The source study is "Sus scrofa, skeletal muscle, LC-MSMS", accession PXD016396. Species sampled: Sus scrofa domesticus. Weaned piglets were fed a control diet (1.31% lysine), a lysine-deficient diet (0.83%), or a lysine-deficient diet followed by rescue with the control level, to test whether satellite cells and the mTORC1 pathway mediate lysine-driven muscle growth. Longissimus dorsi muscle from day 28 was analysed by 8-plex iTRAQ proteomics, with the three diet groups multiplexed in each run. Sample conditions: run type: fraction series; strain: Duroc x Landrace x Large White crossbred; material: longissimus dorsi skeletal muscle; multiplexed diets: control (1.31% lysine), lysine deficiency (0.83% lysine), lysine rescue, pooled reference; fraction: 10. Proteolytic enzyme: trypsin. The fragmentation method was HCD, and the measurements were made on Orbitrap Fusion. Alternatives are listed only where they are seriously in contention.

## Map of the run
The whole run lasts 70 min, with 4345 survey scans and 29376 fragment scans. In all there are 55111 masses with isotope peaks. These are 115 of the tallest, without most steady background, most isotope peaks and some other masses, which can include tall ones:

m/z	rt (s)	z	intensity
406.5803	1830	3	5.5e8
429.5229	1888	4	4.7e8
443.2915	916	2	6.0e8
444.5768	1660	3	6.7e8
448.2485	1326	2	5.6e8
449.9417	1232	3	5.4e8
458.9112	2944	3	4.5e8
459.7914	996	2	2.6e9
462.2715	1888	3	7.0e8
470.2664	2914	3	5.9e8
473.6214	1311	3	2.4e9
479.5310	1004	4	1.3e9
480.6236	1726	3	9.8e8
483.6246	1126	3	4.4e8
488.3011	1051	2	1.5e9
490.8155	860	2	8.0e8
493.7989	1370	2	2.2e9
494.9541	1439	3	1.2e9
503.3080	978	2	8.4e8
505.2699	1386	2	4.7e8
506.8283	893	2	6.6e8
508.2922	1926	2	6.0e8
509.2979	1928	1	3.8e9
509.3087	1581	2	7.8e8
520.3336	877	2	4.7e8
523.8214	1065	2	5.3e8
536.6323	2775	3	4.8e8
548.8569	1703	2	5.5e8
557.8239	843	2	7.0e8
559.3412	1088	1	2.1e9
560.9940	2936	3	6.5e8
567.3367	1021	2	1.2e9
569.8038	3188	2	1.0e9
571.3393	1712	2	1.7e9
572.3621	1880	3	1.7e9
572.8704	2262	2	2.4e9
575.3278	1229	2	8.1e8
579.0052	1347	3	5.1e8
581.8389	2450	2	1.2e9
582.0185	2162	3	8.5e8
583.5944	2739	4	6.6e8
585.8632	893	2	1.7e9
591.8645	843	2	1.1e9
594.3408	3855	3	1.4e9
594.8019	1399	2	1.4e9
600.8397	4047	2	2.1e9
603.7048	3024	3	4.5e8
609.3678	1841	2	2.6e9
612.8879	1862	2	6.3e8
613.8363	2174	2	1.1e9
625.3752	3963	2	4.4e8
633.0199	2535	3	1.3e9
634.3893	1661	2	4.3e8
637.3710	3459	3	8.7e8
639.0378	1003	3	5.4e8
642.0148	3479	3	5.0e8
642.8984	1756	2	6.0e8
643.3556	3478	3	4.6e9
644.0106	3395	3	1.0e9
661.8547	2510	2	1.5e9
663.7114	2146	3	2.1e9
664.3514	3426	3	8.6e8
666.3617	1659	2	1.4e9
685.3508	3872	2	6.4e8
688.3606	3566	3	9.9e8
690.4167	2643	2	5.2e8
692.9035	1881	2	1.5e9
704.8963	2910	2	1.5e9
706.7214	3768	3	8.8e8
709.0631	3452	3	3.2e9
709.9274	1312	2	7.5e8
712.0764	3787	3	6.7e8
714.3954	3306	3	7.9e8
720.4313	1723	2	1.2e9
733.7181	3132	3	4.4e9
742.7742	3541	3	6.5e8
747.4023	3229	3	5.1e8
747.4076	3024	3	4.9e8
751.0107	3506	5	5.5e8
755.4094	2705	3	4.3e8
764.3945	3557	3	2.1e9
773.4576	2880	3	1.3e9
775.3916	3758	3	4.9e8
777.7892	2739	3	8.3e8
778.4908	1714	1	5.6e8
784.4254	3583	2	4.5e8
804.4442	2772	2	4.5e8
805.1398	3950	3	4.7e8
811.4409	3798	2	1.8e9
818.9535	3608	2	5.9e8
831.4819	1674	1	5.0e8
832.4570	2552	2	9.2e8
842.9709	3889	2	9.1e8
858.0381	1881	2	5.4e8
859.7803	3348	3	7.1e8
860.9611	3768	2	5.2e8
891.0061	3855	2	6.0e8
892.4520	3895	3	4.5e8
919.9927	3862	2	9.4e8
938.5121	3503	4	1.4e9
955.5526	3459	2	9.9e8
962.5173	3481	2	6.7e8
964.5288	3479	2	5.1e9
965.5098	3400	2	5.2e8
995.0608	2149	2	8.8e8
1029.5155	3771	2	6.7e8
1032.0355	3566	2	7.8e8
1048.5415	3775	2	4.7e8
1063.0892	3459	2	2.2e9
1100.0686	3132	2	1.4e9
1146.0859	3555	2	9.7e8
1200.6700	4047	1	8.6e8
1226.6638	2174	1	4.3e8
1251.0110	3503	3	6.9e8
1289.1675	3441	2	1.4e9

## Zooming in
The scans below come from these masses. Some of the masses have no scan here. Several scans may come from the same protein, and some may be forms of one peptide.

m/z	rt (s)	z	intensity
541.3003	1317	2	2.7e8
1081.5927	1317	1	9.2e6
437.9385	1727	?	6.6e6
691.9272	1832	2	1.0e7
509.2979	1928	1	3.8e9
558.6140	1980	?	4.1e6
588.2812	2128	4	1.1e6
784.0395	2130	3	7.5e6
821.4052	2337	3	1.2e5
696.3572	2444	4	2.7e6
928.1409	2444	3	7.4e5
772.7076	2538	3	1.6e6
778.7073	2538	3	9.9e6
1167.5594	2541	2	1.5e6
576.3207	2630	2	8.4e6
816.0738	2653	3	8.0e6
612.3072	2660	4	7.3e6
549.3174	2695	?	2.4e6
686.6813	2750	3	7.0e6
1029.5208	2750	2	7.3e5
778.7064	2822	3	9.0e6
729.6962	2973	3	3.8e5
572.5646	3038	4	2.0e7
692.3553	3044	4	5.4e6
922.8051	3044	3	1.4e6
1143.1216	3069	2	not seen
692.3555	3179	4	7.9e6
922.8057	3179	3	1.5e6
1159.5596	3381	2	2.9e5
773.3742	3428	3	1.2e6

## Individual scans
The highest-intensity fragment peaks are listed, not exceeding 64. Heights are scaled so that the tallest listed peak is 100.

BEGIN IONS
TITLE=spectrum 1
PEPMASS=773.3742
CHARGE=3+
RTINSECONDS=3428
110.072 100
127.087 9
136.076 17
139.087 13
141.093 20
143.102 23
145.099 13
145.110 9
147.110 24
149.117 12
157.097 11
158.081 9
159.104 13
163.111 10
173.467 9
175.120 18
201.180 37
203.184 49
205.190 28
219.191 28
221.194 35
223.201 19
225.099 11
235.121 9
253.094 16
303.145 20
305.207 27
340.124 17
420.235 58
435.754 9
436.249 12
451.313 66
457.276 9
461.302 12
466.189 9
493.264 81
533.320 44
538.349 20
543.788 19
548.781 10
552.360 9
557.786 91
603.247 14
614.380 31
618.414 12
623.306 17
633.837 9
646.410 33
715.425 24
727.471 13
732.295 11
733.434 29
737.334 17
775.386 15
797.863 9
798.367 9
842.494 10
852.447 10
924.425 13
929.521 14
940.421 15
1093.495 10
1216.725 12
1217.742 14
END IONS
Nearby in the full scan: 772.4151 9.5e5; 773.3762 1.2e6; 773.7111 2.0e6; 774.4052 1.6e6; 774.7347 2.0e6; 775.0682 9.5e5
Best hit: [+304.2054]-MEGDLNEMEIQLNHANR, probability 0.90
Source protein: Myosin-1 (MYH1, Q9TV61) (or a close relative)
Fragment matches: 110.07 is immonium H | 175.12 is y1+ | 305.21 is tag ion | 436.25 is b1+ | 737.33 is b4+ | 852.45 is y7+ | 1093.50 is b7+

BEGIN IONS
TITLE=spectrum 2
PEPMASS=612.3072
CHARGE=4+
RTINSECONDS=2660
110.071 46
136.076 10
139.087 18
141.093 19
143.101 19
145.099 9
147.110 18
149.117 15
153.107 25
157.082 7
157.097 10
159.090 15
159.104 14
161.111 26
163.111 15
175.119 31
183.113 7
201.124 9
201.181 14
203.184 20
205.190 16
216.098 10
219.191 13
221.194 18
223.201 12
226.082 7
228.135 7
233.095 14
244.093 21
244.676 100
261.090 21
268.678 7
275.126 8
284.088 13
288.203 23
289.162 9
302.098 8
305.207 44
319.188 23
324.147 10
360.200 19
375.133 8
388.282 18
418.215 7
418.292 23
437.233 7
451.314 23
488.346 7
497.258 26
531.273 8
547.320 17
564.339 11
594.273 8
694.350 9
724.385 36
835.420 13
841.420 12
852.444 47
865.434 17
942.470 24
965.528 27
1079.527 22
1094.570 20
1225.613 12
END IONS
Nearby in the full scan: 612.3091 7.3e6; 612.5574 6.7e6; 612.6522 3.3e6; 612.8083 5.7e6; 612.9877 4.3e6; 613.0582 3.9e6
Compared with scan 1, the neutral mass is about 128.10 Da heavier. The peaks in common include scan 1's y1+ and y7+. Moved by the same mass: that scan's b4+ to 865.43 (b5+ here).
Best hit: [+304.2054]-KMEGDLNEMEIQLNHANR, probability 0.50 or K[+304.2054]MEGDLNEMEIQLNHANR, probability 0.45
The peaks do not settle the modification site.
Source protein: Myosin-1 (MYH1, Q9TV61) (or a close relative)
Fragment matches for the first candidate: 110.07 is immonium H | 175.12 is y1+ | 284.09 is int. EGD-H2O | 289.16 is y2+ | 302.10 is int. EGD | 360.20 is y3+ | 375.13 is int. NEM | 418.22 is y7-NH3++ | 497.26 is y4+ | 547.32 is b2-NH3+ | 594.27 is y5-NH3+ | 724.39 is y6+ | 835.42 is y7-NH3+ | 852.44 is y7+ | 865.43 is b5+ | 965.53 is y8+ | 1079.53 is b16++ | 1094.57 is y9+ | 1225.61 is y10+

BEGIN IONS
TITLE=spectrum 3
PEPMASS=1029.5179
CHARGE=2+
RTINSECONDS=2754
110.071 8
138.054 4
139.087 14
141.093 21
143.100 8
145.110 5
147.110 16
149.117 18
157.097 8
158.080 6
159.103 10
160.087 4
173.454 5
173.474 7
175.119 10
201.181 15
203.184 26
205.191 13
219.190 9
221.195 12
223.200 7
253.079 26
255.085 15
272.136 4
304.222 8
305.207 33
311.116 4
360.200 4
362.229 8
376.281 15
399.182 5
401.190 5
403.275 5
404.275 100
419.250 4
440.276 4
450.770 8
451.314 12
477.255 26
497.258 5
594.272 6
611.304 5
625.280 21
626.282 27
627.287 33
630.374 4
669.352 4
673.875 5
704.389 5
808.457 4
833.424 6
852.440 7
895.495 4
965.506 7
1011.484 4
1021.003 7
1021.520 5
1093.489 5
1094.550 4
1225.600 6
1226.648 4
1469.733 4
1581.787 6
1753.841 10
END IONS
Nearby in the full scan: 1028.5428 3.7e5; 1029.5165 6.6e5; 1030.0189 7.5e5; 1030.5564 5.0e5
Relative to scan 1, this peptide measures about 260.08 Da lighter. Shared peaks include that scan's y1+ and y7+. Shifted by that mass: scan 1's b4+ to 477.26 (b2+ here), b7+ to 833.42 (b5+ here).
Best hit: [+304.2054]-GDLNEMEIQLNHANR, probability 0.99
Source protein: Myosin-1 (MYH1, Q9TV61) (or a close relative)
Fragment matches: 110.07 is immonium H | 175.12 is y1+ | 272.14 is y2-NH3+ | 360.20 is y3+ | 362.23 is b1+ | 477.26 is b2+ | 497.26 is y4+ | 594.27 is y5-NH3+ | 611.30 is y5+ | 704.39 is b4+ | 833.42 is b5+ | 852.44 is y7+ | 1021.00 is p-NH3++ | 1094.55 is y9+ | 1225.60 is y10+ | 1581.79 is y13+

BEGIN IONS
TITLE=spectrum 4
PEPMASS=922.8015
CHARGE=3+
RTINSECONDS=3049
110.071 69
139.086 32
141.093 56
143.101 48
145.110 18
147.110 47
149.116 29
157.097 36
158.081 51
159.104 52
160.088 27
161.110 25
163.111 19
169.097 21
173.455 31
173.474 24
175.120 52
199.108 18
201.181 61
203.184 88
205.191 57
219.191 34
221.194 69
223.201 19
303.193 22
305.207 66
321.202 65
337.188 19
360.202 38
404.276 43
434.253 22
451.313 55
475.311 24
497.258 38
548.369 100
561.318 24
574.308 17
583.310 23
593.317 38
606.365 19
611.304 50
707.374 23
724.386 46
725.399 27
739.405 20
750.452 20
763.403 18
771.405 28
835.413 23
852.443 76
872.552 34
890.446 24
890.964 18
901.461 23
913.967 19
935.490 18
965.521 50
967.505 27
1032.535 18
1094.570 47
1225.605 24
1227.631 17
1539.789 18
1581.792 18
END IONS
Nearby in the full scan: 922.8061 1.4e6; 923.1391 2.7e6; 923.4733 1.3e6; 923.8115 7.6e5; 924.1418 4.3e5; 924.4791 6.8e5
Compared with scan 3, the neutral mass is about 708.36 Da heavier. Recurring here: that scan's y1+, y3+, y4+, y5+, y7+, y9+, y10+ and y13+.
Best hit: [+304.2054]-K[+304.2054]M[+15.9949]EGDLNEMEIQLNHANR, probability 0.98
Source protein: Myosin-1 (MYH1, Q9TV61) (or a close relative)
Fragment matches: 110.07 is immonium H | 175.12 is y1+ | 360.20 is y3+ | 497.26 is y4+ | 593.32 is b5++ | 611.30 is y5+ | 724.39 is y6+ | 771.41 is b8++ | 835.41 is y7-NH3+ | 852.44 is y7+ | 901.46 is b10++ | 965.52 is y8+ | 1094.57 is y9+ | 1225.61 is y10+ | 1581.79 is y13+

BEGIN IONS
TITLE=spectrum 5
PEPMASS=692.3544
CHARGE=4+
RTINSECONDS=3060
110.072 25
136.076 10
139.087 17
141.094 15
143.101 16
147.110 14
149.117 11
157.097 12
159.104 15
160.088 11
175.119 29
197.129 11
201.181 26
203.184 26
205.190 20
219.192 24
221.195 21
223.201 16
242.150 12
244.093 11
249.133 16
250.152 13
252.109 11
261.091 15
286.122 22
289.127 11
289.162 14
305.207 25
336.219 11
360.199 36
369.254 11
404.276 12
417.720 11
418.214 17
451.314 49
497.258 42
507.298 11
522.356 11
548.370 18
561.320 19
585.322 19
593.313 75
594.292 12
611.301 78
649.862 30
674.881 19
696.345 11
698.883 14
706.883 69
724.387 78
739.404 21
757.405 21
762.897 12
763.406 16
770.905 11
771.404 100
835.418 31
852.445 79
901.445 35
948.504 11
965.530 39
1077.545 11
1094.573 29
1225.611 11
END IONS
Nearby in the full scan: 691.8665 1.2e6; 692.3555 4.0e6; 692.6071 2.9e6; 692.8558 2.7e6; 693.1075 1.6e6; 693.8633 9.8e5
The same neutral mass as scan 4, in a different charge state and at about the same time. The peaks in common include scan 4's y3+, y4+, y5+, y6+, y7+, y8+, y9+ and y10+.
Best hit: [+304.2054]-K[+304.2054]M[+15.9949]EGDLNEMEIQLNHANR, probability 0.99
Source protein: Myosin-1 (MYH1, Q9TV61) (or a close relative)
Fragment matches: 110.07 is immonium H | 175.12 is y1+ | 242.15 is int. IQ | 244.09 is int. NE | 249.13 is y4++ | 252.11 is int. NH | 261.09 is int. EM | 289.16 is y2+ | 360.20 is y3+ | 418.21 is y7-NH3++ | 497.26 is y4+ | 507.30 is b3++ | 611.30 is y5+ | 649.86 is b6++ | 706.88 is b7++ | 724.39 is y6+ | 762.90 is b8-NH3++ | 771.40 is b8++ | 835.42 is y7-NH3+ | 852.45 is y7+ | 901.45 is b10++ | 948.50 is y8-NH3+ | 965.53 is y8+ | 1077.55 is y9-NH3+ | 1094.57 is y9+ | 1225.61 is y10+

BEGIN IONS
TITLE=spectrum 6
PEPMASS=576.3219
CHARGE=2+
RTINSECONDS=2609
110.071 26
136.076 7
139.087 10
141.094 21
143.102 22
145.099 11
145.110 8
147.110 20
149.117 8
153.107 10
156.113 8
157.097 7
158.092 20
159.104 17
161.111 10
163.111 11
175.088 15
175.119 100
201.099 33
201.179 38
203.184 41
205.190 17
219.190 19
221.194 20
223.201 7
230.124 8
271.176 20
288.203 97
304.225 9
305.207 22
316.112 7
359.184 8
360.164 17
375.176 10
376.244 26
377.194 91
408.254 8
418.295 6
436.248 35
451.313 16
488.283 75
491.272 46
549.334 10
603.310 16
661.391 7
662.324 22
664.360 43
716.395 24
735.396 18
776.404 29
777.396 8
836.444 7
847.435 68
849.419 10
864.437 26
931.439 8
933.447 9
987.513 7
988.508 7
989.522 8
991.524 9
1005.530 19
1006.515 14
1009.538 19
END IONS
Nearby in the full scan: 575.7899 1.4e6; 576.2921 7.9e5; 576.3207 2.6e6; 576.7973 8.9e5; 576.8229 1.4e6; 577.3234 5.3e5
Best hit: [+304.2054]-MLDAEIR, probability 0.99
Source protein: Myosin-1 (MYH1, Q9TV61) (or a close relative)
Fragment matches: 158.09 is y1-NH3+ | 175.12 is y1+ | 271.18 is y2-NH3+ | 288.20 is y2+ | 316.11 is int. DAE | 408.25 is a1+ | 436.25 is b1+ | 488.28 is y4+ | 549.33 is b2+ | 603.31 is y5+ | 664.36 is b3+ | 716.40 is y6+ | 735.40 is b4+ | 836.44 is a5+ | 864.44 is b5+

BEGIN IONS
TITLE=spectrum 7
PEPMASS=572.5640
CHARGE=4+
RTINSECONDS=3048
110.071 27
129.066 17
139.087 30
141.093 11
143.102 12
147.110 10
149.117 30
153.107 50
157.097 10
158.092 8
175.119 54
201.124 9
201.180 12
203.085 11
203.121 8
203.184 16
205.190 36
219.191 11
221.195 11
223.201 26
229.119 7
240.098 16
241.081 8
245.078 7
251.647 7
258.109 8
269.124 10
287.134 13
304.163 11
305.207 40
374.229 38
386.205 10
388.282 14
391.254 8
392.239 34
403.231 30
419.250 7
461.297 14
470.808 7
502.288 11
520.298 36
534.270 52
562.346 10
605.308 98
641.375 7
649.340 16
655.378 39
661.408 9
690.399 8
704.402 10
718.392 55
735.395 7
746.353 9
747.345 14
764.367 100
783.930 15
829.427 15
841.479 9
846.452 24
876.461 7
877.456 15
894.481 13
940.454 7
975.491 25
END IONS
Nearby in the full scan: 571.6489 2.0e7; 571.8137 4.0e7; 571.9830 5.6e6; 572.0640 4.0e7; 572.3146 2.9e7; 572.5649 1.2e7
Best hit: [+304.2054]-SQEDLK[+304.2054]EQLAMVER as its M+3 isotope, probability 0.99
Source protein: Myosin-1 (MYH1, Q9TV61)
Fragment matches: 158.09 is y1-NH3+ | 175.12 is y1+ | 201.12 is int. DL-CO | 203.09 is int. AM | 229.12 is int. DL | 240.10 is int. QE-H2O | 245.08 is int. ED | 258.11 is int. QE | 287.13 is y2-NH3+ | 304.16 is y2+ | 386.21 is y3-NH3+ | 392.24 is b1+ | 403.23 is y3+ | 502.29 is b2-H2O+ | 520.30 is b2+ | 534.27 is y4+ | 562.35 is int. K[+304.2054]E | 605.31 is y5+ | 649.34 is b3+ | 655.38 is b6++ | 704.40 is y9++ | 718.39 is y6+ | 746.35 is b4-H2O+ | 747.35 is b4-NH3+ | 764.37 is b4+ | 783.93 is b8++ | 829.43 is y7-NH3+ | 846.45 is y7+ | 877.46 is b5+ | 975.49 is y8+

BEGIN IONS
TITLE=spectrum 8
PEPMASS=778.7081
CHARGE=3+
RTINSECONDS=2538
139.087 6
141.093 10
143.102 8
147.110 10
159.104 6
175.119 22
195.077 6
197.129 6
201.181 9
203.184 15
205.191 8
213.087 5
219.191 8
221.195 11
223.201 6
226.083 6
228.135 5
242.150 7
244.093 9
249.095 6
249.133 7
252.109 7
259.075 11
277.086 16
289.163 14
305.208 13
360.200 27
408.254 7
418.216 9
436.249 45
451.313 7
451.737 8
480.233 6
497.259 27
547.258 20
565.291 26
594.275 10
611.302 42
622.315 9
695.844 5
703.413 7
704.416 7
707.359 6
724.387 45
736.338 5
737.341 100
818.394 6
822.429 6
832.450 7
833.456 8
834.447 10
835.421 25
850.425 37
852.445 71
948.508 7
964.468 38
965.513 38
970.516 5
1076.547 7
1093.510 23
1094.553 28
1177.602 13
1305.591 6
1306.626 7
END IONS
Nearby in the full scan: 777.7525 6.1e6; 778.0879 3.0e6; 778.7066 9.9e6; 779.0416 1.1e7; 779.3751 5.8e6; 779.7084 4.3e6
Relative to scan 1, this peptide measures about 16.00 Da heavier. Shared peaks include scan 1's b1+, b4+, b7+, y1+ and y7+.
Best hit: [+304.2054]-MEGDLNEM[+15.9949]EIQLNHANR, probability 0.99
Source protein: Myosin-1 (MYH1, Q9TV61) (or a close relative)
Fragment matches: 175.12 is y1+ | 226.08 is int. NE-H2O | 228.14 is int. LN | 242.15 is int. IQ | 244.09 is int. NE | 249.13 is y4++ | 252.11 is int. NH | 259.08 is int. EM[+15.9949]-H2O | 277.09 is int. EM[+15.9949] | 289.16 is y2+ | 360.20 is y3+ | 408.25 is a1+ | 418.22 is y7-NH3++ | 436.25 is b1+ | 480.23 is y4-NH3+ | 497.26 is y4+ | 565.29 is b2+ | 594.28 is y5-NH3+ | 611.30 is y5+ | 622.32 is b3+ | 707.36 is y6-NH3+ | 724.39 is y6+ | 737.34 is b4+ | 822.43 is a5+ | 835.42 is y7-NH3+ | 850.43 is b5+ | 852.45 is y7+ | 948.51 is y8-NH3+ | 964.47 is b6+ | 965.51 is y8+ | 1076.55 is y9-H2O+ | 1093.51 is b7+ | 1094.55 is y9+ | 1177.60 is y10-CH4SO+ | 1305.59 is b9-CH4SO+

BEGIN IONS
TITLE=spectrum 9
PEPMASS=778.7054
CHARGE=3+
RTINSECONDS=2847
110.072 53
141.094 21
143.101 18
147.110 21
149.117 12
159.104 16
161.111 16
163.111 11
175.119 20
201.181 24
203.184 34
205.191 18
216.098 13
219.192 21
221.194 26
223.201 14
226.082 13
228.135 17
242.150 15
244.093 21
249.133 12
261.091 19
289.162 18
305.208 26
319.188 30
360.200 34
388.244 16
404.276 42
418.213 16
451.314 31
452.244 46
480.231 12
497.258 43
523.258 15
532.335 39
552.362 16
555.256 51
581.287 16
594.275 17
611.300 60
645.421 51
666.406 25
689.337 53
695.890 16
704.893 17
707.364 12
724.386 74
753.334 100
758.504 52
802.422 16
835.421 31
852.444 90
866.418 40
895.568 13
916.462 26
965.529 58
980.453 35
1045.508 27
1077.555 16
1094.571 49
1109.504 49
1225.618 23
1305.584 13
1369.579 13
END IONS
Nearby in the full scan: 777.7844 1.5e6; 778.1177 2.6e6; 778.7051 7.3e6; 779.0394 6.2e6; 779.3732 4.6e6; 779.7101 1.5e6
The same precursor as scan 8, but 5 min later. A modification may sit on another residue here, which would move the fragments between the two sites. Recurring here: scan 8's y3+, y4+, y4++, y5+, y6+, y7+, y8+ and y9+.
Best hit: [+304.2054]-M[+15.9949]EGDLNEMEIQLNHANR, probability 0.99
Source protein: Myosin-1 (MYH1, Q9TV61) (or a close relative)
Fragment matches: 110.07 is immonium H | 175.12 is y1+ | 216.10 is int. NE-CO | 226.08 is int. NE-H2O | 228.14 is int. LN | 242.15 is int. IQ | 244.09 is int. NE | 249.13 is y4++ | 261.09 is int. EM | 289.16 is y2+ | 360.20 is y3+ | 418.21 is y7-NH3++ | 452.24 is b1+ | 480.23 is y4-NH3+ | 497.26 is y4+ | 581.29 is b2+ | 594.28 is y5-NH3+ | 611.30 is y5+ | 689.34 is b4-CH4SO+ | 707.36 is y6-NH3+ | 724.39 is y6+ | 753.33 is b4+ | 802.42 is b5-CH4SO+ | 835.42 is y7-NH3+ | 852.44 is y7+ | 866.42 is b5+ | 916.46 is b6-CH4SO+ | 965.53 is y8+ | 980.45 is b6+ | 1045.51 is b7-CH4SO+ | 1077.56 is y9-NH3+ | 1094.57 is y9+ | 1109.50 is b7+ | 1225.62 is y10+ | 1369.58 is b9+

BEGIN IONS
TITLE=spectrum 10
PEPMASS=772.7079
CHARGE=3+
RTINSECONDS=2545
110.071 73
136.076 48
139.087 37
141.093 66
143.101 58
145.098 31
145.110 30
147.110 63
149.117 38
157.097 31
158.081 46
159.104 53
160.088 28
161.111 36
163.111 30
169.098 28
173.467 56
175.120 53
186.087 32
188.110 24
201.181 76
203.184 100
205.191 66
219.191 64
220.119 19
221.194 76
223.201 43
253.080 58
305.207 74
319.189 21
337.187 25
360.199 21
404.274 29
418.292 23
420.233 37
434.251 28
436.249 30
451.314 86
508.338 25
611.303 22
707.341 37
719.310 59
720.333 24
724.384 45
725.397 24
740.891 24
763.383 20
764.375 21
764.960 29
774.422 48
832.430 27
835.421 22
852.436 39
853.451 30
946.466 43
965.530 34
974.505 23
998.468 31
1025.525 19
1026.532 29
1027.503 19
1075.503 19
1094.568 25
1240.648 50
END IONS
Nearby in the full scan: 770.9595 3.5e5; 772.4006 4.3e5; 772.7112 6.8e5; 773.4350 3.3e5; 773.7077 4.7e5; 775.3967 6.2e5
Best hit: [+304.2054]-MEGD[-18.0106]LNEM[+15.9949]EIQLNHANR, probability 0.45 or [+304.2054]-ME[-18.0106]GDLNEM[+15.9949]EIQLNHANR, probability 0.40
The peaks do not settle the modification site.
Source protein: Myosin-1 (MYH1, Q9TV61) (or a close relative)
Fragment matches for the first candidate: 110.07 is immonium H | 175.12 is y1+ | 360.20 is y3+ | 436.25 is b1+ | 611.30 is y5+ | 724.38 is y6+ | 832.43 is b5+ | 835.42 is y7-NH3+ | 852.44 is y7+ | 946.47 is b6+ | 965.53 is y8+ | 1075.50 is b7+ | 1094.57 is y9+

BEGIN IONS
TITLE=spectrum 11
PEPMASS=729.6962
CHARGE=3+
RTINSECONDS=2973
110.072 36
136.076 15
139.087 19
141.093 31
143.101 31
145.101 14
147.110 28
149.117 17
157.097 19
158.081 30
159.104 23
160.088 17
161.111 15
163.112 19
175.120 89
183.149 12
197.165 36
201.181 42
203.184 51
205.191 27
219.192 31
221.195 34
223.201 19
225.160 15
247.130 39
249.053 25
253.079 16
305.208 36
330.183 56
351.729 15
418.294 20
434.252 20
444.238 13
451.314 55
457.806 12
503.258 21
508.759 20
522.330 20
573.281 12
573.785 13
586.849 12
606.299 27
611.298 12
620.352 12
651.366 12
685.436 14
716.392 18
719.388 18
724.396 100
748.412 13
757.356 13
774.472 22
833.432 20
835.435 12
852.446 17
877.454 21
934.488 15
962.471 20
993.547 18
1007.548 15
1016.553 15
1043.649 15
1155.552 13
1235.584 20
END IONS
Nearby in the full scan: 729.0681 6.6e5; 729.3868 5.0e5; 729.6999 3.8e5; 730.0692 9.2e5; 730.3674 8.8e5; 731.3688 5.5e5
Relative to scan 3, the neutral mass is about 129.05 Da heavier. Shared peaks include scan 3's y1+, y5+ and y7+. Moved by the same mass: that scan's b2+ to 606.30 (b3+ here), b4+ to 833.43 (b5+ here), b5+ to 962.47 (b6+ here).
Best hit: [+304.2054]-EGDLNEMEIQLNHANR, probability 0.99
Source protein: Myosin-1 (MYH1, Q9TV61) (or a close relative)
Fragment matches: 110.07 is immonium H | 175.12 is y1+ | 434.25 is b1+ | 606.30 is b3+ | 611.30 is y5+ | 719.39 is b4+ | 724.40 is y6+ | 833.43 is b5+ | 852.45 is y7+ | 962.47 is b6+

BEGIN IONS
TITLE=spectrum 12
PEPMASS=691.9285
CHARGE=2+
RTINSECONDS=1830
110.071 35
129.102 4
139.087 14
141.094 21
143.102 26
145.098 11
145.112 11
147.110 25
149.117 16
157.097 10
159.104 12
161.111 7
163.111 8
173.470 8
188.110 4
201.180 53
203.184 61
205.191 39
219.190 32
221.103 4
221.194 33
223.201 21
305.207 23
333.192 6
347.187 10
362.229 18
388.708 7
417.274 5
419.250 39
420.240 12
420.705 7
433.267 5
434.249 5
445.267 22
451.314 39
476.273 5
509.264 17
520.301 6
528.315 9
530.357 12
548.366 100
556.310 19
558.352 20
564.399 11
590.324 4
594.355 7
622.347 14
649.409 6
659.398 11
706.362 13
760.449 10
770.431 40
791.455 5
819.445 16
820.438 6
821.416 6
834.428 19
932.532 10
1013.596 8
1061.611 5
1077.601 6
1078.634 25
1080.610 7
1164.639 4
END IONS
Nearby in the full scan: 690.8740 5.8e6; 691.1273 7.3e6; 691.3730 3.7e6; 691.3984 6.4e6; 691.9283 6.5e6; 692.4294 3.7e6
Best hit: [+304.2054]-NGTEILK[+304.2054], probability 0.70
Source protein: Titin (A0A480SN35), if the peptide is right
Fragment matches: 419.25 is b1+ | 451.31 is y1+ | 476.27 is b2+ | 564.40 is y2+ | 706.36 is b4+ | 791.46 is a5+ | 819.45 is b5+ | 932.53 is b6+

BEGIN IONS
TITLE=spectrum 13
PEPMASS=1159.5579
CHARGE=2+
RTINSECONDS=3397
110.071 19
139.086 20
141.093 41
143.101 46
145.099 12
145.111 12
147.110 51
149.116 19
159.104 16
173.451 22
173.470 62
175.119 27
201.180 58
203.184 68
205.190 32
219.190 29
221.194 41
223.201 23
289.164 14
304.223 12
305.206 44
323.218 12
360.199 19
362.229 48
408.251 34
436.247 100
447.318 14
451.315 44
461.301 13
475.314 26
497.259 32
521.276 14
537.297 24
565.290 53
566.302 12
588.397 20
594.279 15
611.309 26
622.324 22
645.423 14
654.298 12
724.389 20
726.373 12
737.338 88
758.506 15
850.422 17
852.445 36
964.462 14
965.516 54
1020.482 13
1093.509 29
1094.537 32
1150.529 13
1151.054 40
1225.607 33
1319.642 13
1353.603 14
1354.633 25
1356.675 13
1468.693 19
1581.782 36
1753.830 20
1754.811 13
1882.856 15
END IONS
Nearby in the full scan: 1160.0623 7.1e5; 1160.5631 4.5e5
The same neutral mass as scan 1, in a different charge state. Recurring here: scan 1's b1+, b4+, b7+, y1+ and y7+.
Best hit: [+304.2054]-MEGDLNEMEIQLNHANR, probability 0.99
Source protein: Myosin-1 (MYH1, Q9TV61) (or a close relative)
Fragment matches: 110.07 is immonium H | 175.12 is y1+ | 289.16 is y2+ | 360.20 is y3+ | 408.25 is a1+ | 436.25 is b1+ | 497.26 is y4+ | 537.30 is a2+ | 565.29 is b2+ | 594.28 is y5-NH3+ | 611.31 is y5+ | 622.32 is b3+ | 724.39 is y6+ | 737.34 is b4+ | 850.42 is b5+ | 852.45 is y7+ | 964.46 is b6+ | 965.52 is y8+ | 1093.51 is b7+ | 1151.05 is p-NH3++ | 1225.61 is y10+ | 1353.60 is b9+ | 1354.63 is y11+ | 1468.69 is y12+ | 1581.78 is y13+ | 1753.83 is y15+ | 1882.86 is y16+

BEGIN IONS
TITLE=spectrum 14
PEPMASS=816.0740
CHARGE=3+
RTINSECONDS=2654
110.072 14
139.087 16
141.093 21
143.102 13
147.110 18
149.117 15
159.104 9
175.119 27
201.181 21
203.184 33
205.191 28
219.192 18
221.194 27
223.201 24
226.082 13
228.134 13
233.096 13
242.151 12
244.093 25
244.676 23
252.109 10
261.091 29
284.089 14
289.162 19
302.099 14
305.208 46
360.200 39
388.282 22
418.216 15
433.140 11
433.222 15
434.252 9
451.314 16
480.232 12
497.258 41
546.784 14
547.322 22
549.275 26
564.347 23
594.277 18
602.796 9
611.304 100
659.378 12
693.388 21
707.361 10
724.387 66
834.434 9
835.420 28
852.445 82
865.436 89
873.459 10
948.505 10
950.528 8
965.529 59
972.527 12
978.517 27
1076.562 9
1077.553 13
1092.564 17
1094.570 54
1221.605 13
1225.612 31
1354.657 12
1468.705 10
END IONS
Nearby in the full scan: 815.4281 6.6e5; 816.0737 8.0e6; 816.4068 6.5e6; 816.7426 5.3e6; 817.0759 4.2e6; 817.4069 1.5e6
Compared with scan 13, the neutral mass is about 128.10 Da heavier. Recurring here: that scan's y4+, y5+, y6+, y7+, y8+, y10+, y11+ and y12+. Moved by the same mass: that scan's b1+ to 564.35 (b2+ here), b2+ to 693.39 (b3+ here), b4+ to 865.44 (b5+ here), b5+ to 978.52 (b6+ here), b6+ to 1092.56 (b7+ here).
Best hit: K[+304.2054]MEGDLNEMEIQLNHANR, probability 0.90 or [+304.2054]-KMEGDLNEMEIQLNHANR, probability 0.05
The peaks do not settle the modification site.
Source protein: Myosin-1 (MYH1, Q9TV61) (or a close relative)
Fragment matches for the first candidate: 110.07 is immonium H | 175.12 is y1+ | 226.08 is int. NE-H2O | 228.13 is int. LN | 233.10 is int. ME-CO | 242.15 is int. IQ | 244.09 is int. NE | 252.11 is int. NH | 261.09 is int. ME | 284.09 is int. EGD-H2O | 289.16 is y2+ | 302.10 is int. EGD | 360.20 is y3+ | 418.22 is y7-NH3++ | 433.14 is int. MEGD | 433.22 is b5++ | 480.23 is y4-NH3+ | 497.26 is y4+ | 546.78 is b7++ | 547.32 is b2-NH3+ | 564.35 is b2+ | 594.28 is y5-NH3+ | 602.80 is b8-NH3++ | 611.30 is y5+ | 693.39 is b3+ | 707.36 is y6-NH3+ | 724.39 is y6+ | 835.42 is y7-NH3+ | 852.45 is y7+ | 865.44 is b5+ | 948.51 is y8-NH3+ | 950.53 is a6+ | 965.53 is y8+ | 978.52 is b6+ | 1076.56 is y9-H2O+ | 1077.55 is y9-NH3+ | 1092.56 is b7+ | 1094.57 is y9+ | 1221.61 is b8+ | 1225.61 is y10+ | 1354.66 is y11+ | 1468.71 is y12+

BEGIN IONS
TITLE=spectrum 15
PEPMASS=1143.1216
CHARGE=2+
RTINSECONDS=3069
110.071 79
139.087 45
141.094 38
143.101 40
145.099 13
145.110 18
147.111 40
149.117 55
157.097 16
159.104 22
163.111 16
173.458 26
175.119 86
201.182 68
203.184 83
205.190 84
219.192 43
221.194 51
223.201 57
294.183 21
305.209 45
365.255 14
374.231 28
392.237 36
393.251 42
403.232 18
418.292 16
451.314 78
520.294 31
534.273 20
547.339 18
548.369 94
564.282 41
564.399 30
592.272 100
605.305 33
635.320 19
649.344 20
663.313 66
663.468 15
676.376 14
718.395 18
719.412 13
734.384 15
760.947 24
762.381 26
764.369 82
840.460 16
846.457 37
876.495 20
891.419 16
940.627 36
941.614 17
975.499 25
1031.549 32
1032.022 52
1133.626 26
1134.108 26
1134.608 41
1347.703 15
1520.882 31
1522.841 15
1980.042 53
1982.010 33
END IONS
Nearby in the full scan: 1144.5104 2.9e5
Best hit: [+304.2054]-SQEDLK[+304.2054]EQLAMVER as its M+1 isotope, probability 0.99
Source protein: Myosin-1 (MYH1, Q9TV61)
Fragment matches: 175.12 is y1+ | 392.24 is b1+ | 403.23 is y3+ | 520.29 is b2+ | 534.27 is y4+ | 605.31 is y5+ | 649.34 is b3+ | 718.40 is y6+ | 760.95 is y10++ | 764.37 is b4+ | 840.46 is b9++ | 846.46 is y7+ | 975.50 is y8+ | 1133.63 is p-H2O++ | 1134.11 is p-NH3++ | 1134.61 is p-NH3++ M+1 | 1520.88 is y10+

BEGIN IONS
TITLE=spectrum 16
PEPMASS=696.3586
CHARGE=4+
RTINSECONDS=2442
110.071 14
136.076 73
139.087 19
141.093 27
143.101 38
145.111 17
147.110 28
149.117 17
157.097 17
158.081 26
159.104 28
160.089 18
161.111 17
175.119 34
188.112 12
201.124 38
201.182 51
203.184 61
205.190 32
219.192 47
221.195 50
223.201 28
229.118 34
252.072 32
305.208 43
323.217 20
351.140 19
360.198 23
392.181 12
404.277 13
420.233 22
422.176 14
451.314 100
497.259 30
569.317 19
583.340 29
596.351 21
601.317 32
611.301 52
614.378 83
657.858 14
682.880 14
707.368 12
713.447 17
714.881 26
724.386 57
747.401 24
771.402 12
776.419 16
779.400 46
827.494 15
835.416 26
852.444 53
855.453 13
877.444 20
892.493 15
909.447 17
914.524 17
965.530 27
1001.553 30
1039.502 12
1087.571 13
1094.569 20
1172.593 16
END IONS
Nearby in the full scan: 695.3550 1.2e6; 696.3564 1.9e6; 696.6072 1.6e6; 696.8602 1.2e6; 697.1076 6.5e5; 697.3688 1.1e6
Relative to scan 5, this peptide measures about 16.02 Da heavier. Recurring here: scan 5's y1+, y3+, y4+, y5+, y6+, y7+, y8+ and y9+. Shifted by that mass, divided by the ion's charge: scan 5's b10++ to 909.45.
Best hit: [+304.2054]-K[+304.2054]M[+15.9949]EGDLNEM[+15.9949]EIQLNHANR, probability 0.99
Source protein: Myosin-1 (MYH1, Q9TV61) (or a close relative)
Fragment matches: 110.07 is immonium H | 175.12 is y1+ | 360.20 is y3+ | 497.26 is y4+ | 611.30 is y5+ | 724.39 is y6+ | 771.40 is b8++ | 835.42 is y7-NH3+ | 852.44 is y7+ | 909.45 is b10++ | 965.53 is y8+ | 1094.57 is y9+

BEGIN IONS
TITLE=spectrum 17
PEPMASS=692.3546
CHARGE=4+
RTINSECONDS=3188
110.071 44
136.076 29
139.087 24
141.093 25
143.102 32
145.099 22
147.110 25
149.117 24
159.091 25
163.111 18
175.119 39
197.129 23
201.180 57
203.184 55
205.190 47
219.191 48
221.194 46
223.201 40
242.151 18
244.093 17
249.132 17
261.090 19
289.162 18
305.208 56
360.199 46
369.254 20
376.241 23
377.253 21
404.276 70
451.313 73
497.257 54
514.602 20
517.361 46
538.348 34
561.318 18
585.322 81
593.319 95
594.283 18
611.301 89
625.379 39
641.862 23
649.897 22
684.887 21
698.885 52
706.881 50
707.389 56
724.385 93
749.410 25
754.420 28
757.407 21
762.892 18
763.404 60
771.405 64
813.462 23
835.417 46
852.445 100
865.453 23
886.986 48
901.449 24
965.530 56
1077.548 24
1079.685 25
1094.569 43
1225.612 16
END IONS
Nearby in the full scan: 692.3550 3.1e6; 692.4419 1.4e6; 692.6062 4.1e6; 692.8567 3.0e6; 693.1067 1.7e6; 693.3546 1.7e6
The same precursor as scan 5, but 2 min later. The peaks in common include that scan's y4+, y4++, y5+, y6+, y7+, y8+, y9+ and y10+.
Best hit: [+304.2054]-K[+304.2054]M[+15.9949]EGDLNEMEIQLNHANR, probability 0.85 or [+304.2054]-K[+304.2054]MEGDLNEM[+15.9949]EIQLNHANR, probability 0.15
The peaks do not settle the modification site.
Source protein: Myosin-1 (MYH1, Q9TV61) (or a close relative)
Fragment matches for the first candidate: 110.07 is immonium H | 175.12 is y1+ | 249.13 is y4++ | 289.16 is y2+ | 360.20 is y3+ | 497.26 is y4+ | 593.32 is b5++ | 611.30 is y5+ | 706.88 is b7++ | 724.39 is y6+ | 762.89 is b8-NH3++ | 771.41 is b8++ | 835.42 is y7-NH3+ | 852.45 is y7+ | 901.45 is b10++ | 965.53 is y8+ | 1077.55 is y9-NH3+ | 1094.57 is y9+ | 1225.61 is y10+

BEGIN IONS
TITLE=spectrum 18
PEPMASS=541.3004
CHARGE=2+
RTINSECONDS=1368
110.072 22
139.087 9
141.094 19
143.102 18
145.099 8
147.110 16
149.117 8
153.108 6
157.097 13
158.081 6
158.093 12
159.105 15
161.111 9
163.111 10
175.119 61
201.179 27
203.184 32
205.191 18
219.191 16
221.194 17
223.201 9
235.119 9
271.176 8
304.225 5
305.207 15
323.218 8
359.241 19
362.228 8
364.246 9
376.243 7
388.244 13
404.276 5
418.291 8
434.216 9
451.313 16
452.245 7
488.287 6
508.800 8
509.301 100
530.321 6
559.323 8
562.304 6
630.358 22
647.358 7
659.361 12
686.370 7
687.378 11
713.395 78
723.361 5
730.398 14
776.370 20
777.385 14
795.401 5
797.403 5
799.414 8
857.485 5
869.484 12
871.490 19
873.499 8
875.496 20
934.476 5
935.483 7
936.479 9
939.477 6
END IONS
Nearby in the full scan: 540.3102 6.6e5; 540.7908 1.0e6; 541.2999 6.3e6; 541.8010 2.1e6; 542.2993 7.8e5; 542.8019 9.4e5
Best hit: [+304.2054]-M[+15.9949]AAEALR, probability 0.99
Source protein: Myosin-1 (MYH1, Q9TV61) (or a close relative)
Fragment matches: 158.09 is y1-NH3+ | 175.12 is y1+ | 271.18 is y2-NH3+ | 359.24 is y3+ | 452.25 is b1+ | 488.29 is y4+ | 509.30 is p-CH4SO++ | 530.32 is b3-CH4SO+ | 559.32 is y5+ | 630.36 is y6+ | 723.36 is b4+

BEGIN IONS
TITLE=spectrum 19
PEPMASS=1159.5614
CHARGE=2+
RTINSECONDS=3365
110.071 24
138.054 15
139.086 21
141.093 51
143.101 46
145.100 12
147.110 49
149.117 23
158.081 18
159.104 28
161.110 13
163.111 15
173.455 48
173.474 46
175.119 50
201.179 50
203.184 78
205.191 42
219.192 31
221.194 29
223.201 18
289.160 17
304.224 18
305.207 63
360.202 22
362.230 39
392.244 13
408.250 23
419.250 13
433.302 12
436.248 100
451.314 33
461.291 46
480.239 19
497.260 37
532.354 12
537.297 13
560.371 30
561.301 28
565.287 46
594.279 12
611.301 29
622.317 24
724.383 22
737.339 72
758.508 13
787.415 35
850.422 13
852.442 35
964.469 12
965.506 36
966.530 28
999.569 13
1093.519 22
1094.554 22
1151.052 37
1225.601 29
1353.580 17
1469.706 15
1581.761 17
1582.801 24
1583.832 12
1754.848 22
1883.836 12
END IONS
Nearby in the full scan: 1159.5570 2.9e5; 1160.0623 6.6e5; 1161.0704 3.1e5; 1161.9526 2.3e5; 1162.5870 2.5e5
Same precursor as scan 13. Recurring here: scan 13's y2+, y3+, y4+, y5+, y6+, y7+, y10+ and y13+.
Best hit: [+304.2054]-MEGDLNEMEIQLNHANR, probability 0.99
Source protein: Myosin-1 (MYH1, Q9TV61) (or a close relative)
Fragment matches: 110.07 is immonium H | 175.12 is y1+ | 289.16 is y2+ | 360.20 is y3+ | 408.25 is a1+ | 436.25 is b1+ | 480.24 is y4-NH3+ | 497.26 is y4+ | 537.30 is a2+ | 565.29 is b2+ | 594.28 is y5-NH3+ | 611.30 is y5+ | 622.32 is b3+ | 724.38 is y6+ | 737.34 is b4+ | 850.42 is b5+ | 852.44 is y7+ | 964.47 is b6+ | 1093.52 is b7+ | 1094.55 is y9+ | 1151.05 is p-NH3++ | 1225.60 is y10+ | 1353.58 is b9+ | 1581.76 is y13+

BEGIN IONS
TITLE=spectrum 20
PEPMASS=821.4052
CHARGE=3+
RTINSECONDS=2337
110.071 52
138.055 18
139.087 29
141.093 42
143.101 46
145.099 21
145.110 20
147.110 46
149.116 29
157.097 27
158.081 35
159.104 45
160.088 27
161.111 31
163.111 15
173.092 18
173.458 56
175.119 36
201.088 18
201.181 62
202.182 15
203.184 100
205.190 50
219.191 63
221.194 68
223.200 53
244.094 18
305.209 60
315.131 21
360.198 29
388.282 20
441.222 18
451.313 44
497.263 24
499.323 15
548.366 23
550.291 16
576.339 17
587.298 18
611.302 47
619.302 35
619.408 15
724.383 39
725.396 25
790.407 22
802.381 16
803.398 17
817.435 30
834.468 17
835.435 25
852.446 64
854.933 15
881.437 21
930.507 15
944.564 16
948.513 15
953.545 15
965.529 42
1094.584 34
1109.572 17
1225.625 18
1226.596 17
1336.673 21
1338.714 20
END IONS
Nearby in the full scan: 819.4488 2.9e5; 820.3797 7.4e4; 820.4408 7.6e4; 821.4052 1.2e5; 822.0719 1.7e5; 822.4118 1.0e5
Compared with scan 4, this peptide measures about 304.19 Da lighter. The peaks in common include that scan's y3+, y4+, y5+, y6+, y7+, y8+, y9+ and y10+. Moved by the same mass, divided by the ion's charge: scan 4's b5++ to 441.22, b8++ to 619.30.
Best hit: K[+304.2054]M[+15.9949]EGDLNEMEIQLNHANR, probability 0.75 or [+304.2054]-KM[+15.9949]EGDLNEMEIQLNHANR, probability 0.25
The peaks do not settle the modification site.
Source protein: Myosin-1 (MYH1, Q9TV61) (or a close relative)
Fragment matches for the first candidate: 110.07 is immonium H | 175.12 is y1+ | 360.20 is y3+ | 441.22 is b5++ | 497.26 is y4+ | 611.30 is y5+ | 619.30 is b8++ | 724.38 is y6+ | 817.44 is b5-CH4SO+ | 852.45 is y7+ | 881.44 is b5+ | 948.51 is y8-NH3+ | 965.53 is y8+ | 1094.58 is y9+ | 1225.63 is y10+

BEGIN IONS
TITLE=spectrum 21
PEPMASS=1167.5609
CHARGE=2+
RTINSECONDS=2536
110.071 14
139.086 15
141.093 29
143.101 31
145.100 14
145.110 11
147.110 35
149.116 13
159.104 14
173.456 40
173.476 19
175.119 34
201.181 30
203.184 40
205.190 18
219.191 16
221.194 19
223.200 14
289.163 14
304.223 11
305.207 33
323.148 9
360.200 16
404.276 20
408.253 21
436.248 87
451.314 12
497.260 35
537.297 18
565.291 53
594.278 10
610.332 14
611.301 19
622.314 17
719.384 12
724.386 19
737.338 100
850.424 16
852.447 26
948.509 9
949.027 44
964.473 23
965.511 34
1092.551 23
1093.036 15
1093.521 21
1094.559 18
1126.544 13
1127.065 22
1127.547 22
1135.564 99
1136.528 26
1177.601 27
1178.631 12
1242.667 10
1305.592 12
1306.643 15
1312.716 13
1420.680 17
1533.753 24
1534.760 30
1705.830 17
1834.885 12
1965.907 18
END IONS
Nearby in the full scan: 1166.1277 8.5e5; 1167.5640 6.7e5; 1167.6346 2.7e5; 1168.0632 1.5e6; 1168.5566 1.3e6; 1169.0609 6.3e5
Same neutral mass as scan 8, in a different charge state and at about the same time. Recurring here: that scan's y2+, y3+, y4+, y5+, y6+, y7+, y8+ and y9+.
Best hit: [+304.2054]-MEGDLNEM[+15.9949]EIQLNHANR, probability 0.99
Source protein: Myosin-1 (MYH1, Q9TV61) (or a close relative)
Fragment matches: 110.07 is immonium H | 175.12 is y1+ | 289.16 is y2+ | 323.15 is int. NHA | 360.20 is y3+ | 408.25 is a1+ | 436.25 is b1+ | 497.26 is y4+ | 537.30 is a2+ | 565.29 is b2+ | 594.28 is y5-NH3+ | 611.30 is y5+ | 622.31 is b3+ | 724.39 is y6+ | 737.34 is b4+ | 850.42 is b5+ | 852.45 is y7+ | 948.51 is y8-NH3+ | 964.47 is b6+ | 965.51 is y8+ | 1093.52 is b7+ | 1094.56 is y9+ | 1135.56 is p-CH4SO++ | 1177.60 is y10-CH4SO+ | 1305.59 is b9-CH4SO+ | 1306.64 is y11-CH4SO+ | 1705.83 is b12-H2O+

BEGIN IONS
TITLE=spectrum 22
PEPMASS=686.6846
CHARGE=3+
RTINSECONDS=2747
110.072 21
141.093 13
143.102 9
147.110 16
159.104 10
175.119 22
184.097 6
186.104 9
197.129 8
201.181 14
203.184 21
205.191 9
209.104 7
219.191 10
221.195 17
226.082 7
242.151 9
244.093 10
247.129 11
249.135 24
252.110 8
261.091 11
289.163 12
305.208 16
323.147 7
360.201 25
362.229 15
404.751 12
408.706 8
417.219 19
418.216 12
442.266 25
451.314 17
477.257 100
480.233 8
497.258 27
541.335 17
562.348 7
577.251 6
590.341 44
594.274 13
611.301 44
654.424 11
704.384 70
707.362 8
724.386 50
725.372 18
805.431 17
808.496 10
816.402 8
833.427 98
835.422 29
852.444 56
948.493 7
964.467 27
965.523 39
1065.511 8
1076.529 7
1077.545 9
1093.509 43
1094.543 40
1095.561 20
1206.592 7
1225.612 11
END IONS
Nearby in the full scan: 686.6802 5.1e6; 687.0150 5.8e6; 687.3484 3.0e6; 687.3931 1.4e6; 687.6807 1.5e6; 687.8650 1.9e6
The same neutral mass as scan 3, at another charge and at about the same time. The peaks in common include that scan's b4+, b5+, y1+, y3+, y4+, y5+, y7+ and y10+.
Best hit: [+304.2054]-GDLNEMEIQLNHANR, probability 0.99
Source protein: Myosin-1 (MYH1, Q9TV61) (or a close relative)
Fragment matches: 110.07 is immonium H | 175.12 is y1+ | 209.10 is int. HA | 226.08 is int. NE-H2O | 242.15 is int. IQ | 244.09 is int. NE | 249.14 is y4++ | 252.11 is int. NH | 261.09 is int. EM | 289.16 is y2+ | 323.15 is int. NHA | 360.20 is y3+ | 362.23 is b1+ | 418.22 is y7-NH3++ | 477.26 is b2+ | 480.23 is y4-NH3+ | 497.26 is y4+ | 562.35 is a3+ | 590.34 is b3+ | 594.27 is y5-NH3+ | 611.30 is y5+ | 704.38 is b4+ | 707.36 is y6-NH3+ | 724.39 is y6+ | 805.43 is a5+ | 816.40 is b5-NH3+ | 833.43 is b5+ | 835.42 is y7-NH3+ | 852.44 is y7+ | 948.49 is y8-NH3+ | 964.47 is b6+ | 965.52 is y8+ | 1065.51 is a7+ | 1077.55 is y9-NH3+ | 1093.51 is b7+ | 1206.59 is b8+ | 1225.61 is y10+

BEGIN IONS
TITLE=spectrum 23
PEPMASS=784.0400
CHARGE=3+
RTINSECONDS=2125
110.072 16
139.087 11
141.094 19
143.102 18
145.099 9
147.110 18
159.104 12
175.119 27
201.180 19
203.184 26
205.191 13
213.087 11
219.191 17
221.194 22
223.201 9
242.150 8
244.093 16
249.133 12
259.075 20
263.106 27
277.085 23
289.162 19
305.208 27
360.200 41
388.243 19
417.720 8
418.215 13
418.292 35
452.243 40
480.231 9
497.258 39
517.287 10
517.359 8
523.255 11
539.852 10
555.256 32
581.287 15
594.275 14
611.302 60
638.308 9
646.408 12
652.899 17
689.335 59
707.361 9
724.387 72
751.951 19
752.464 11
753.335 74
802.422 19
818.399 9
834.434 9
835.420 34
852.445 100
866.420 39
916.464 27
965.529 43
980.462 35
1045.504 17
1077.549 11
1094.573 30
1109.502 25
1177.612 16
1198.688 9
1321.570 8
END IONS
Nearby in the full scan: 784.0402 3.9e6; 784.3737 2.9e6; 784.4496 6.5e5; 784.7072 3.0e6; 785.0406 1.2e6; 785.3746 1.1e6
Compared with scan 21, this peptide measures about 15.99 Da heavier. Recurring here: that scan's y2+, y3+, y4+, y5+, y6+, y7+, y8+ and y9+. Shifted by that mass: scan 21's b1+ to 452.24, b2+ to 581.29, b3+ to 638.31, b4+ to 753.34, b5+ to 866.42.
Best hit: [+304.2054]-M[+15.9949]EGDLNEM[+15.9949]EIQLNHANR, probability 0.99
Source protein: Myosin-1 (MYH1, Q9TV61) (or a close relative)
Fragment matches: 110.07 is immonium H | 175.12 is y1+ | 242.15 is int. IQ | 244.09 is int. NE | 249.13 is y4++ | 259.08 is int. EM[+15.9949]-H2O | 277.09 is int. EM[+15.9949] | 289.16 is y2+ | 360.20 is y3+ | 418.22 is y7-NH3++ | 452.24 is b1+ | 480.23 is y4-NH3+ | 497.26 is y4+ | 581.29 is b2+ | 594.28 is y5-NH3+ | 611.30 is y5+ | 638.31 is b3+ | 707.36 is y6-NH3+ | 724.39 is y6+ | 753.34 is b4+ | 802.42 is b5-CH4SO+ | 835.42 is y7-NH3+ | 852.45 is y7+ | 866.42 is b5+ | 916.46 is b6-CH4SO+ | 965.53 is y8+ | 980.46 is b6+ | 1077.55 is y9-NH3+ | 1094.57 is y9+ | 1109.50 is b7+ | 1177.61 is y10-CH4SO+

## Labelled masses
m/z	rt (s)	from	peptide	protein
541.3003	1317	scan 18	[+304.2054]-M[+15.9949]AAEALR	MYH1 (or a close relative)
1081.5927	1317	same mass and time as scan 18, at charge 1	[+304.2054]-M[+15.9949]AAEALR	MYH1 (or a close relative)
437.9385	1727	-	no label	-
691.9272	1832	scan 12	[+304.2054]-NGTEILK[+304.2054] (uncertain)	Titin (A0A480SN35), if the peptide is right
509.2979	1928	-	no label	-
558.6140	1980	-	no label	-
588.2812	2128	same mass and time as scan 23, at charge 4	[+304.2054]-M[+15.9949]EGDLNEM[+15.9949]EIQLNHANR	MYH1 (or a close relative)
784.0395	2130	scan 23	[+304.2054]-M[+15.9949]EGDLNEM[+15.9949]EIQLNHANR	MYH1 (or a close relative)
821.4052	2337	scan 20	K[+304.2054]M[+15.9949]EGDLNEMEIQLNHANR (site uncertain)	MYH1 (or a close relative)
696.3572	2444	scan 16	[+304.2054]-K[+304.2054]M[+15.9949]EGDLNEM[+15.9949]EIQLNHANR	MYH1 (or a close relative)
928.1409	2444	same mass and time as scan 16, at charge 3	[+304.2054]-K[+304.2054]M[+15.9949]EGDLNEM[+15.9949]EIQLNHANR	MYH1 (or a close relative)
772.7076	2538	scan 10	[+304.2054]-MEGD[-18.0106]LNEM[+15.9949]EIQLNHANR (site uncertain)	MYH1 (or a close relative)
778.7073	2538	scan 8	[+304.2054]-MEGDLNEM[+15.9949]EIQLNHANR	MYH1 (or a close relative)
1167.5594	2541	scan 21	[+304.2054]-MEGDLNEM[+15.9949]EIQLNHANR	MYH1 (or a close relative)
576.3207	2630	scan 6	[+304.2054]-MLDAEIR	MYH1 (or a close relative)
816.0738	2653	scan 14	K[+304.2054]MEGDLNEMEIQLNHANR (site uncertain)	MYH1 (or a close relative)
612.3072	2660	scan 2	[+304.2054]-KMEGDLNEMEIQLNHANR (site uncertain)	MYH1 (or a close relative)
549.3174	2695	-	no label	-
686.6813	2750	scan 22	[+304.2054]-GDLNEMEIQLNHANR	MYH1 (or a close relative)
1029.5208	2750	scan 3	[+304.2054]-GDLNEMEIQLNHANR	MYH1 (or a close relative)
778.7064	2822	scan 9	[+304.2054]-M[+15.9949]EGDLNEMEIQLNHANR	MYH1 (or a close relative)
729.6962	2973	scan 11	[+304.2054]-EGDLNEMEIQLNHANR	MYH1 (or a close relative)
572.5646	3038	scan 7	[+304.2054]-SQEDLK[+304.2054]EQLAMVER as its M+3 isotope	MYH1
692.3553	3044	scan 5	[+304.2054]-K[+304.2054]M[+15.9949]EGDLNEMEIQLNHANR	MYH1 (or a close relative)
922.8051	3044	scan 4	[+304.2054]-K[+304.2054]M[+15.9949]EGDLNEMEIQLNHANR	MYH1 (or a close relative)
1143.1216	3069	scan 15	[+304.2054]-SQEDLK[+304.2054]EQLAMVER as its M+1 isotope	MYH1
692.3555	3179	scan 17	[+304.2054]-K[+304.2054]M[+15.9949]EGDLNEMEIQLNHANR (site uncertain)	MYH1 (or a close relative)
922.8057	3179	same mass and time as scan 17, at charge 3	[+304.2054]-K[+304.2054]M[+15.9949]EGDLNEMEIQLNHANR (site uncertain)	MYH1 (or a close relative)
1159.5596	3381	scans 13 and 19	[+304.2054]-MEGDLNEMEIQLNHANR	MYH1 (or a close relative)
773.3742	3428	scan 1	[+304.2054]-MEGDLNEMEIQLNHANR	MYH1 (or a close relative)

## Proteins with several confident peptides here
- Scans 1, 2, 3, 4, 5, 6, 7, 8, 9, 10, 11, 13, 14, 15, 16, 17, 18, 19, 20, 21, 22 and 23: 7 peptides of Myosin-1 (MYH1, Q9TV61). These scans cover residues 1604-1610, 1621-1645 and 1667-1680 of its 1939 residues. 6 of the peptides could also come from a close relative.